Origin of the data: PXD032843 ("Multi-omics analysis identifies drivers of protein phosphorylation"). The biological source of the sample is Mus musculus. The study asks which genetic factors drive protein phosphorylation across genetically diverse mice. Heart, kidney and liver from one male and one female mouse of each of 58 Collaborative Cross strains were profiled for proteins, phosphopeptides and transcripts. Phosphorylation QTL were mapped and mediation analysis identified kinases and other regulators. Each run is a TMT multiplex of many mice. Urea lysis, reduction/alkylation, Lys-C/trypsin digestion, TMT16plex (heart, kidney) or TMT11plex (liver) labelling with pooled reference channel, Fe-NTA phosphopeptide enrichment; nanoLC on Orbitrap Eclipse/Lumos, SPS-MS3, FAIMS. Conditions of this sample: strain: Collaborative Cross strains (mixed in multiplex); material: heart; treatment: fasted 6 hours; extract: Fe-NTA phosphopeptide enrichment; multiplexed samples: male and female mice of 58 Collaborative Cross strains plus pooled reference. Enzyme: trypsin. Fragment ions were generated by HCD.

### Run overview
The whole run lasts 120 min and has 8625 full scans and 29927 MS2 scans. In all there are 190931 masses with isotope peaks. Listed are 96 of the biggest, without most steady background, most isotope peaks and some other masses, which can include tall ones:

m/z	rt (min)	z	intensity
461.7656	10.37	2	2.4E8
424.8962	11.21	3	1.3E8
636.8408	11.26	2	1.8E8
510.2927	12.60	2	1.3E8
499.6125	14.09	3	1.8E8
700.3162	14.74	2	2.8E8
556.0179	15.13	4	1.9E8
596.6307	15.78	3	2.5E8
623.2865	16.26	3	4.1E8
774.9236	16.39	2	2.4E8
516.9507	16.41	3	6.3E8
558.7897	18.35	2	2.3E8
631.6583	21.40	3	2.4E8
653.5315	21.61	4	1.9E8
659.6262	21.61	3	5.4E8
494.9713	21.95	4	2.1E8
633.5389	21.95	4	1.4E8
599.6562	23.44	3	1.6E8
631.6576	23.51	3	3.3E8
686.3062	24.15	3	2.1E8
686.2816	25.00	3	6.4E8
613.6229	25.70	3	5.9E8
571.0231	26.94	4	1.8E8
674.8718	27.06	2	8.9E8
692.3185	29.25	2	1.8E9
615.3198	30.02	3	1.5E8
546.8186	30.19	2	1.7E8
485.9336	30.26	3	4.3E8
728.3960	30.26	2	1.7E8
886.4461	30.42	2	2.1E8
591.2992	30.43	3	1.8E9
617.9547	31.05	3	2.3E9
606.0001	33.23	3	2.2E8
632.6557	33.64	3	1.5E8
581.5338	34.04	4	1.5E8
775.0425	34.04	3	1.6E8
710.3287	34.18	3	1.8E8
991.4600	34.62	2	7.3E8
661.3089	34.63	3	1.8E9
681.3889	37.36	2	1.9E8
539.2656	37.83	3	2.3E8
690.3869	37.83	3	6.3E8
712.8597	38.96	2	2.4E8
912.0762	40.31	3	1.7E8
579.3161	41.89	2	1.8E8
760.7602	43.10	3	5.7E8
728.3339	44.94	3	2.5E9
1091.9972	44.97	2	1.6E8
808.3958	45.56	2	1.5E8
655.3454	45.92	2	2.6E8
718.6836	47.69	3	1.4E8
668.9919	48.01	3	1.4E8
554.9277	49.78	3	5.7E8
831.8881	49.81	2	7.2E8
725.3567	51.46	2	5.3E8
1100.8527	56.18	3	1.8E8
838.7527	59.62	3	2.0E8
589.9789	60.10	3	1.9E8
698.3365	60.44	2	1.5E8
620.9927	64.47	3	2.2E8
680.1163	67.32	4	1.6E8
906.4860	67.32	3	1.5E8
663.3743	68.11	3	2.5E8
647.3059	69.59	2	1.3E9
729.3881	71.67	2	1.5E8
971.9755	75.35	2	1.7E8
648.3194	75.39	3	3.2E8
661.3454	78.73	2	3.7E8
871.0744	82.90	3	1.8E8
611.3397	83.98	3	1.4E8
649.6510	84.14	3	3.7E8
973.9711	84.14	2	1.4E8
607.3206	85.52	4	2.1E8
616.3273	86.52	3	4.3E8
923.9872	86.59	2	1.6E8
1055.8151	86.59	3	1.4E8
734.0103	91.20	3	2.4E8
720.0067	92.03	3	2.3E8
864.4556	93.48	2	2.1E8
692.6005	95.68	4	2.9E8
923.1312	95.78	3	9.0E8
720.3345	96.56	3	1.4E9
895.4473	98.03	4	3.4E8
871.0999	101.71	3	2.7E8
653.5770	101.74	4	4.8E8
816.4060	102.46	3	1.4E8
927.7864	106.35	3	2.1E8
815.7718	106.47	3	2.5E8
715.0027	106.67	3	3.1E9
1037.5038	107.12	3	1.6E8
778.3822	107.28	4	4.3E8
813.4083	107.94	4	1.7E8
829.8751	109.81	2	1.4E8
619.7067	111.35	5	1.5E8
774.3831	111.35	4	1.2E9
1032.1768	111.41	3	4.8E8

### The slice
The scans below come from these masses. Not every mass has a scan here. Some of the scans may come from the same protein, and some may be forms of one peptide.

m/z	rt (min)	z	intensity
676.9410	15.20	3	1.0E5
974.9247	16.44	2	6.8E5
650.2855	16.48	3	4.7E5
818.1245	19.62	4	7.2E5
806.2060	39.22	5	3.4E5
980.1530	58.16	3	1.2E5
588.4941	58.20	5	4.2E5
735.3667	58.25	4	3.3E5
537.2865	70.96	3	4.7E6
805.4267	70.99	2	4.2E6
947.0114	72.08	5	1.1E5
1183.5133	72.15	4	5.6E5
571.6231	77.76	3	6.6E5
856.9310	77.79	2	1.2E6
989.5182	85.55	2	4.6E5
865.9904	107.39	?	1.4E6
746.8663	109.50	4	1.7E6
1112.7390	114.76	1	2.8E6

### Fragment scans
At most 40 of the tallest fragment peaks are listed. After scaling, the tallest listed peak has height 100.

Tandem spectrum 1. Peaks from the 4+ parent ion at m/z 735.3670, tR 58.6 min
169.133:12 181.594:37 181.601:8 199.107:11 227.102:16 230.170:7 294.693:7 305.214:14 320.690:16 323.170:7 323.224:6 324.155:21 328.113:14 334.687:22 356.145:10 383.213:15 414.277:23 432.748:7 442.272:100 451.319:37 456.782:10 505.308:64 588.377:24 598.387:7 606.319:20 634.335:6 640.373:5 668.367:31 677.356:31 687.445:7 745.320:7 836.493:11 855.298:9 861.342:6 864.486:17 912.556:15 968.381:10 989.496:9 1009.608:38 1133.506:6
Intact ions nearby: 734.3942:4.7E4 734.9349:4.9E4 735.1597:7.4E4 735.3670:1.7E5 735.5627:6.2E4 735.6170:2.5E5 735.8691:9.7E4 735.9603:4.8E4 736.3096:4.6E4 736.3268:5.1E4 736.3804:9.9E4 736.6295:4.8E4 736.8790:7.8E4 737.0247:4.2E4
Best hit: [TMTpro]-HPEPVPEEGS[Phospho]EDELPPQVHK[TMTpro] (90%)
Fragment annotation: int(PE-CO) at 199.107, int(PE) at 227.102, y2++ at 294.693, tag ion at 305.214, int(PPQ) at 323.170, int(PEP) at 324.155, b3++ at 334.687, int(PEE) at 356.145, b4++ at 383.213, a1 at 414.277, b5++ at 432.748, b1 at 442.272, y1 at 451.319, y5++ at 456.782, y6++ at 505.308, y2 at 588.377, a3 at 640.373, b3 at 668.367, y3 at 687.445, a5 at 836.493, b5 at 864.486, y5 at 912.556, y6 at 1009.608

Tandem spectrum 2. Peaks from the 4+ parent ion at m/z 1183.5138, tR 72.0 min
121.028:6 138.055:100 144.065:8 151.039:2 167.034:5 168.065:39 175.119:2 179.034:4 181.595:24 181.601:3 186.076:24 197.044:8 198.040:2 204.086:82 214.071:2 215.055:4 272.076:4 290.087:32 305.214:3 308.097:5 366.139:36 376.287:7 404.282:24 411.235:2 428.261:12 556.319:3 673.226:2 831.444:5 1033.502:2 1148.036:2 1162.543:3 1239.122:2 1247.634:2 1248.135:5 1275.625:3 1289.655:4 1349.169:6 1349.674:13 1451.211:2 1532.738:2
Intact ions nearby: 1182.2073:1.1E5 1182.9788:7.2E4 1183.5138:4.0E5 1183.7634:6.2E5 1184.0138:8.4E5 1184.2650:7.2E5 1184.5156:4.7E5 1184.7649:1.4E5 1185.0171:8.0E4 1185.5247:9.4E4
Best hit: [TMTpro]-VPSN[Glycan:HexNAc4Hex5NeuGc2]STETVIESDQFQPGVR (90%)
Fragment annotation: HexNAc fragment oxonium at 138.055, HexNAc fragment oxonium at 144.065, HexNAc-2H2O oxonium at 168.065, y1 at 175.119, HexNAc-H2O oxonium at 186.076, HexNAc oxonium at 204.086, NeuGc-H2O oxonium at 290.087, tag ion at 305.214, NeuGc oxonium at 308.097, HexHexNAc oxonium at 366.139, a1 at 376.287, b1 at 404.282, y4-NH3 at 411.235, y4 at 428.261, y5 at 556.319, y7 at 831.444, y9 at 1033.502, y10 at 1162.543, Y0++ at 1247.634, Y0++ isotope at 1248.135, y11 at 1275.625, Y1++ at 1349.169, Y1++ isotope at 1349.674

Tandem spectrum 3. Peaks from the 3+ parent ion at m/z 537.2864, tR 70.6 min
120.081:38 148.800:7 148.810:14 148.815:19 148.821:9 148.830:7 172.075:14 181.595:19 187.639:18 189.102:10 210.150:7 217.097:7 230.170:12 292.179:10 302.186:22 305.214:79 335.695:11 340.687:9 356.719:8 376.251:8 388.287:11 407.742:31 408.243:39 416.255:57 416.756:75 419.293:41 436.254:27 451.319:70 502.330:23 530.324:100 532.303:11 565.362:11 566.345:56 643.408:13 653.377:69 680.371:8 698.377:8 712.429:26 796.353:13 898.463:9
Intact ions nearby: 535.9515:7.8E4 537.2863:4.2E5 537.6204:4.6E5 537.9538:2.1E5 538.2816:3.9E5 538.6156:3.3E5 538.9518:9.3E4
Best hit: [TMTpro]-PQLS[Phospho]FSDK[TMTpro] (99%)
Fragment annotation: imm F at 120.081, tag ion at 305.214, y1 at 451.319, a2 at 502.330, b2 at 530.324, y2 at 566.345, b3 at 643.408, y3 at 653.377, b4-H3PO4 at 712.429

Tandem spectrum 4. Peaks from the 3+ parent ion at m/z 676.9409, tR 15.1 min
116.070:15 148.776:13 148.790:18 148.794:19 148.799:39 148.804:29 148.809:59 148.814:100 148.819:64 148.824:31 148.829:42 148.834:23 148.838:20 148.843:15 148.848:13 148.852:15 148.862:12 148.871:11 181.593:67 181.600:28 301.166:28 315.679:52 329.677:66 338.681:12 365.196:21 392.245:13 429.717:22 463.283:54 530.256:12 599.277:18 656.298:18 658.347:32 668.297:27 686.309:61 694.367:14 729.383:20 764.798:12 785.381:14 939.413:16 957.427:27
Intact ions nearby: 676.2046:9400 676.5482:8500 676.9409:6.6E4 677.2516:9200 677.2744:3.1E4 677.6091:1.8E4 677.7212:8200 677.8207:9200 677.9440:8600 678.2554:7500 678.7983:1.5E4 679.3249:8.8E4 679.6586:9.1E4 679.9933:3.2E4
Best hit: [TMTpro]-SASS[Phospho]GAEGDVSS[Phospho]EREP (50%); or [TMTpro]-SAS[Phospho]SGAEGDVSS[Phospho]EREP (40%); or [TMTpro]-SASS[Phospho]GAEGDVS[Phospho]SEREP (5%); or [TMTpro]-SAS[Phospho]SGAEGDVS[Phospho]SEREP (5%)
Localization is not certain.
Fragment annotation for the first candidate: y1 at 116.070, b1 at 392.245, b2 at 463.283, y4 at 530.256, y5-H3PO4 at 599.277, y6-H3PO4 at 686.309, y7-H3PO4 at 785.381, y9-H3PO4 at 957.427

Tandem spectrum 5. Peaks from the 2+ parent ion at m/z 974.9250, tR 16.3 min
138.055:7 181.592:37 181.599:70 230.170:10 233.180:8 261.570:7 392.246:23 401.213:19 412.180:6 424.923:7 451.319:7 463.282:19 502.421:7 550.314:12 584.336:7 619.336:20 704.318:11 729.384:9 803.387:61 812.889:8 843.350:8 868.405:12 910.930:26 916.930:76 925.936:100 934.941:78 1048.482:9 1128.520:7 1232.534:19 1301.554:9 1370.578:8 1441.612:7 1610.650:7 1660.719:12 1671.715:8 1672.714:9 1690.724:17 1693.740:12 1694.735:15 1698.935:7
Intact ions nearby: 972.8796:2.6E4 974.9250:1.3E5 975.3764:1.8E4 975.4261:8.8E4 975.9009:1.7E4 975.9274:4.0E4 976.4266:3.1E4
Best hit: [TMTpro]-SASS[Phospho]GAEGDVSSEREP (98%)
Fragment annotation: b1 at 392.246, y3 at 401.213, b2 at 463.282, b3 at 550.314, b4-H3PO4 at 619.336, y6 at 704.318, y7 at 803.387, b15-H3PO4++ at 868.405, precursor-H3PO4++ at 925.936, b9-H3PO4 at 1048.482, y12 at 1232.534, y13-H3PO4 at 1301.554

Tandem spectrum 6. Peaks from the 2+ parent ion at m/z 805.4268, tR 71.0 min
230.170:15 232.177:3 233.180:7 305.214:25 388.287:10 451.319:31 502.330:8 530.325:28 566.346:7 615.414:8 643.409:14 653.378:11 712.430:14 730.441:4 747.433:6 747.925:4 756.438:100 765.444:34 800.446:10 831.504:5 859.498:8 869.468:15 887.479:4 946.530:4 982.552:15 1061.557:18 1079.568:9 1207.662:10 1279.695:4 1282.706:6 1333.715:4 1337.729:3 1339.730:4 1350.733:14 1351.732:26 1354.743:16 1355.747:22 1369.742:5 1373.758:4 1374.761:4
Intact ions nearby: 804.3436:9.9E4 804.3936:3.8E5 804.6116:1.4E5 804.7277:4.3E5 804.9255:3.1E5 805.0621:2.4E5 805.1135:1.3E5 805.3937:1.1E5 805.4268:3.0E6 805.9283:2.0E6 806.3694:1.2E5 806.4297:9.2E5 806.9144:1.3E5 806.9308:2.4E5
Same neutral mass as scan 3, in a different charge state and at about the same time. Shared peaks include that scan's b2, b3, y1, y2 and y3.
Best hit: [TMTpro]-PQLS[Phospho]FSDK[TMTpro] (98%)
Fragment annotation: tag ion at 305.214, y1 at 451.319, a2 at 502.330, b2 at 530.325, y2 at 566.346, a3 at 615.414, b3 at 643.409, y3 at 653.378, b4-H3PO4 at 712.430, precursor-H3PO4++ at 756.438, y4 at 800.446, b5-H3PO4 at 859.498, y5-H3PO4 at 869.468, b6-H3PO4 at 946.530, y6-H3PO4 at 982.552, b7-H3PO4 at 1061.557

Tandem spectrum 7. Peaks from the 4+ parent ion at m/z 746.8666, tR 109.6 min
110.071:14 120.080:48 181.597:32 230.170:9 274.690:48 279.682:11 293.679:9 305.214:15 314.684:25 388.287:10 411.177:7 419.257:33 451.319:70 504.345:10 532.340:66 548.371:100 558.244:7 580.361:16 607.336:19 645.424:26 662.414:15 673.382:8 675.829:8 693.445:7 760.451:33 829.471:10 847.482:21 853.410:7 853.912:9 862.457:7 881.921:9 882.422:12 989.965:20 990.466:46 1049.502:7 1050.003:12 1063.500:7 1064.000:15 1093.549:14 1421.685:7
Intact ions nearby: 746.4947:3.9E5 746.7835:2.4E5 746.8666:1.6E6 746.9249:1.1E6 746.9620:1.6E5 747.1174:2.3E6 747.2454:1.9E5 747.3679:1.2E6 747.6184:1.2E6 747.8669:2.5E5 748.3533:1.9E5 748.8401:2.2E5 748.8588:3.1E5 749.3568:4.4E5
Best hit: [TMTpro]-NLIDSMDQEAFHGFS[Phospho]FVNPK[TMTpro] (99%)
Fragment annotation: imm H at 110.071, imm F at 120.080, y2++ at 274.690, tag ion at 305.214, b1 at 419.257, y1 at 451.319, a2 at 504.345, b2 at 532.340, y2 at 548.371, b3 at 645.424, y3 at 662.414, b4 at 760.451, b5-H2O at 829.471, b5 at 847.482, b12++ at 853.410, b12++ isotope at 853.912, b13++ at 881.921, y12++ at 882.422, b15-H3PO4++ at 989.965, b15-H3PO4++ isotope at 990.466, b16-H3PO4++ at 1063.500, b16-H3PO4++ isotope at 1064.000, b7 at 1093.549, b10 at 1421.685

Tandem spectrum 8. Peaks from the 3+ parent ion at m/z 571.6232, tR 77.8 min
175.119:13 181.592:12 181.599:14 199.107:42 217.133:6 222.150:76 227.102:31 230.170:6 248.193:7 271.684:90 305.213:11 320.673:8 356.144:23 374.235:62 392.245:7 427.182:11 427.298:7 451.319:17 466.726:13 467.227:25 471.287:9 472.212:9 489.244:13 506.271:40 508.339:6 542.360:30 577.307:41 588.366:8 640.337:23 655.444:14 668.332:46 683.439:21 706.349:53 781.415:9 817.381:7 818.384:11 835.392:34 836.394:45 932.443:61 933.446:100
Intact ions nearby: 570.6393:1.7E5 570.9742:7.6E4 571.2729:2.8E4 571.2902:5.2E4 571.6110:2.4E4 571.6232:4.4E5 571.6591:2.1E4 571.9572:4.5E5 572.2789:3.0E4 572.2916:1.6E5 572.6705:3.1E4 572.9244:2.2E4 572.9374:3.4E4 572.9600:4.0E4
Best hit: [TMTpro]-S[Phospho]PVLPEEAPFSR (99%)
Fragment annotation: y1 at 175.119, tag ion at 305.213, int(PEE) at 356.144, int(PEEA) at 427.182, y8++ at 466.726, b2-H3PO4 at 471.287, b1 at 472.212, y4-NH3 at 489.244, y4 at 506.271, y5 at 577.307, a3 at 640.337, b3 at 668.332, b4-H3PO4 at 683.439, y6 at 706.349, b4 at 781.415, y7-H2O at 817.381, y7 at 835.392, y8 at 932.443

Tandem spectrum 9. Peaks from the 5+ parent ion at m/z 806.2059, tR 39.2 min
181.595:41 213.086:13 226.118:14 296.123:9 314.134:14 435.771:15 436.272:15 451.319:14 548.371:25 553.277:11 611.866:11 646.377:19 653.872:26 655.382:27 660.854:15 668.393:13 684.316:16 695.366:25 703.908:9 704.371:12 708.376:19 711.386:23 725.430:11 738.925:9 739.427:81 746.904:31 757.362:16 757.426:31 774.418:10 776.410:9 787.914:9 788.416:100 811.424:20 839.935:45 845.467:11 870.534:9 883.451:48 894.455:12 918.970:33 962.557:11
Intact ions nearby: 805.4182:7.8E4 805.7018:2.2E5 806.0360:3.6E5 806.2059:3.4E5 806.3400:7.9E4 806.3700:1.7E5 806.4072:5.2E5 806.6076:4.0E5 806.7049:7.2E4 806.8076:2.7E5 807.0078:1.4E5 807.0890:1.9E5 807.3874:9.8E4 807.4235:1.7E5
Best hit: [TMTpro]-K[TMTpro]LSS[Phospho]SESPAPDTGSSAASGEADTSRPGTQQK[TMTpro] (35%); or [TMTpro]-K[TMTpro]LS[Phospho]SSESPAPDTGSSAASGEADTSRPGTQQK[TMTpro] (30%); or [TMTpro]-K[TMTpro]LSSS[Phospho]ESPAPDTGSSAASGEADTSRPGTQQK[TMTpro] (20%)
Localization is not certain.
Fragment annotation for the first candidate: int(PD) at 213.086, int(ESP-H2O) at 296.123, int(ESP) at 314.134, y1 at 451.319, b6-H3PO4++ at 611.866, y9++ at 653.872, b7-H3PO4++ at 655.382, b6++ at 660.854, b7-H2O++ at 695.366, b8-H3PO4++ at 703.908, b7++ at 704.371, y10++ at 711.386, b9-H3PO4++ at 739.427, y11++ at 746.904, b9++ at 788.416, y12++ at 811.424, y13++ at 839.935, b11-H3PO4++ at 845.467, y14++ at 883.451, b11++ at 894.455, y15++ at 918.970, y6 at 962.557

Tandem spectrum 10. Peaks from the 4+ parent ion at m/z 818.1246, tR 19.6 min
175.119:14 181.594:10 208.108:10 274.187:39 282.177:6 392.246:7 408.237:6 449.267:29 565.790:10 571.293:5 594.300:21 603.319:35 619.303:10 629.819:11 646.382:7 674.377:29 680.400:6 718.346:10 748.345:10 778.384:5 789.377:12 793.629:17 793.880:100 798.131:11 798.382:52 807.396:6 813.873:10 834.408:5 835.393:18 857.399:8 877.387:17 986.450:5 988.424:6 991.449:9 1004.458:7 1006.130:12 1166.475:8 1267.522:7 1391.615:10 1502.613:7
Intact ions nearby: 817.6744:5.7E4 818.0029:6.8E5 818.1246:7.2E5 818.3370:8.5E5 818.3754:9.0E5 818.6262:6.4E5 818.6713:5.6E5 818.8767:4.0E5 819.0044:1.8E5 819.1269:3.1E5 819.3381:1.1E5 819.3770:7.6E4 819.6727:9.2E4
Best hit: [TMTpro]-RGPAEGEEAGPAERS[Phospho]PEC[Carbamidomethyl]STVDGGSQVR (75%); or [TMTpro]-RGPAEGEEAGPAERSPEC[Carbamidomethyl]S[Phospho]TVDGGSQVR (5%)
Localization is not certain.
Fragment annotation for the first candidate: y1 at 175.119, y2 at 274.187, b5++ at 408.237, b8++ at 565.790, b14+++ at 571.293, y6 at 603.319, b10++ at 629.819, y7 at 718.346, b13++ at 778.384, precursor-H3PO4++++ at 793.629, precursor-NH3++++ at 813.873, y13 at 1391.615

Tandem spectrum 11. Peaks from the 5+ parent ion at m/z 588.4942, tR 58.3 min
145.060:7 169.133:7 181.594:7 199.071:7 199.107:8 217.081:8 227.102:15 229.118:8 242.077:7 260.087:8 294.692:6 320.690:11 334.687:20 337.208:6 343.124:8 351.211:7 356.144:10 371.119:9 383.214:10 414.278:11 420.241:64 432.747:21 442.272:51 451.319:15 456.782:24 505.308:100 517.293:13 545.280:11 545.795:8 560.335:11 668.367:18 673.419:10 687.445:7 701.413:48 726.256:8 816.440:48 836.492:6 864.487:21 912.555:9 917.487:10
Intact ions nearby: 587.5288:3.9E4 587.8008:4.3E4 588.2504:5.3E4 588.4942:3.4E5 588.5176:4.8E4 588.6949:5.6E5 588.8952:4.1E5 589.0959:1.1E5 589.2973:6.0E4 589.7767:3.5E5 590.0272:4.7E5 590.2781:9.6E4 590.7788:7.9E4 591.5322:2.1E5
The same neutral mass as scan 1, at another charge and at about the same time. The peaks in common include that scan's b5, b5++, y1, y2++, y3, y5, y5++ and y6++.
Best hit: [TMTpro]-HPEPVPEEGS[Phospho]EDELPPQVHK[TMTpro] (99%)
Fragment annotation: int(PE-CO) at 199.107, int(PE) at 227.102, y2++ at 294.692, b3++ at 334.687, y6+++ at 337.208, int(PEE) at 356.144, b4++ at 383.214, a1 at 414.278, b5++ at 432.747, b1 at 442.272, y1 at 451.319, y5++ at 456.782, y6++ at 505.308, b7++ at 545.795, b3 at 668.367, y3 at 687.445, a5 at 836.492, b5 at 864.487, y5 at 912.555

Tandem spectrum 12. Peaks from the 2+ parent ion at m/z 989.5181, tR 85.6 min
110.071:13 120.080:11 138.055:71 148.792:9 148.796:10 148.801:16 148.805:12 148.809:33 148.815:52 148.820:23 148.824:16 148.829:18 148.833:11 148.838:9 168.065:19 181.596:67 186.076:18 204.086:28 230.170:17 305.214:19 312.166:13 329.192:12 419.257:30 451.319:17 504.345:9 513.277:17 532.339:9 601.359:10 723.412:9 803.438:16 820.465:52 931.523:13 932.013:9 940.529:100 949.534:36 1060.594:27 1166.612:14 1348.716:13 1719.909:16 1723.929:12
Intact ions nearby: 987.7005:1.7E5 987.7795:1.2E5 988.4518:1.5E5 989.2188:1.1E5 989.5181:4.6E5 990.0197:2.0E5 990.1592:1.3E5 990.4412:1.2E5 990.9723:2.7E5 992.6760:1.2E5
Best hit: [TMTpro]-NLS[Phospho]LTSSAPPLPSPGR (98%)
Fragment annotation: tag ion at 305.214, y3-NH3 at 312.166, y3 at 329.192, b1 at 419.257, a2 at 504.345, y5 at 513.277, b2 at 532.339, b3-H3PO4 at 601.359, y7 at 723.412, y8-NH3 at 803.438, y8 at 820.465, precursor-H3PO4++ at 940.529, b8-H3PO4 at 1060.594, y12 at 1166.612, y14-H3PO4 at 1348.716

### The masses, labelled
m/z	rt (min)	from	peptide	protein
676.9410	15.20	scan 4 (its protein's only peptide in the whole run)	[TMTpro]-SASS[Phospho]GAEGDVSS[Phospho]EREP (site uncertain)	Dtd1 (rests on one peptide)
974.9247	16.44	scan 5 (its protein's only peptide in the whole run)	[TMTpro]-SASS[Phospho]GAEGDVSSEREP	Dtd1 (rests on one peptide)
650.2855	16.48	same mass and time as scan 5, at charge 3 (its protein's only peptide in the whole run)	[TMTpro]-SASS[Phospho]GAEGDVSSEREP	Dtd1 (rests on one peptide)
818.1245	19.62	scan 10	[TMTpro]-RGPAEGEEAGPAERS[Phospho]PEC[Carbamidomethyl]STVDGGSQVR (site uncertain)	Ppp1r12c
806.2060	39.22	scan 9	[TMTpro]-K[TMTpro]LSS[Phospho]SESPAPDTGSSAASGEADTSRPGTQQK[TMTpro] (site uncertain)	Kif21a
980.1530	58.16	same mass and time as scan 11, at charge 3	[TMTpro]-HPEPVPEEGS[Phospho]EDELPPQVHK[TMTpro]	Atg9a
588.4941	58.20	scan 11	[TMTpro]-HPEPVPEEGS[Phospho]EDELPPQVHK[TMTpro]	Atg9a
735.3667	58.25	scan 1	[TMTpro]-HPEPVPEEGS[Phospho]EDELPPQVHK[TMTpro]	Atg9a
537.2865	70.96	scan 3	[TMTpro]-PQLS[Phospho]FSDK[TMTpro]	Prkcd
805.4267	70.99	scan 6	[TMTpro]-PQLS[Phospho]FSDK[TMTpro]	Prkcd
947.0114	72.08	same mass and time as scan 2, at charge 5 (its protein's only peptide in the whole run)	[TMTpro]-VPSN[Glycan:HexNAc4Hex5NeuGc2]STETVIESDQFQPGVR	Lifr (rests on one peptide)
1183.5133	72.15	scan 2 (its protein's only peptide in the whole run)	[TMTpro]-VPSN[Glycan:HexNAc4Hex5NeuGc2]STETVIESDQFQPGVR	Lifr (rests on one peptide)
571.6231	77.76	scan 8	[TMTpro]-S[Phospho]PVLPEEAPFSR	Ppp1r12c
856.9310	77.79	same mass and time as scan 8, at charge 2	[TMTpro]-S[Phospho]PVLPEEAPFSR	Ppp1r12c
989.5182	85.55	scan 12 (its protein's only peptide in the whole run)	[TMTpro]-NLS[Phospho]LTSSAPPLPSPGR	Wipf1 (rests on one peptide)
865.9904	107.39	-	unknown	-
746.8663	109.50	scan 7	[TMTpro]-NLIDSMDQEAFHGFS[Phospho]FVNPK[TMTpro]	Prkcd
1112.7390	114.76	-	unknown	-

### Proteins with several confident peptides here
- Scans 3, 6 and 7: 2 peptides of Protein kinase C delta type (Prkcd, P28867). These scans cover residues 640-667 of its 674 residues.
- Scans 8 and 10: 2 peptides of Protein phosphatase 1 regulatory subunit 12C (Ppp1r12c, Q3UMT1). These scans cover residues 411-422 and 633-660 of its 782 residues.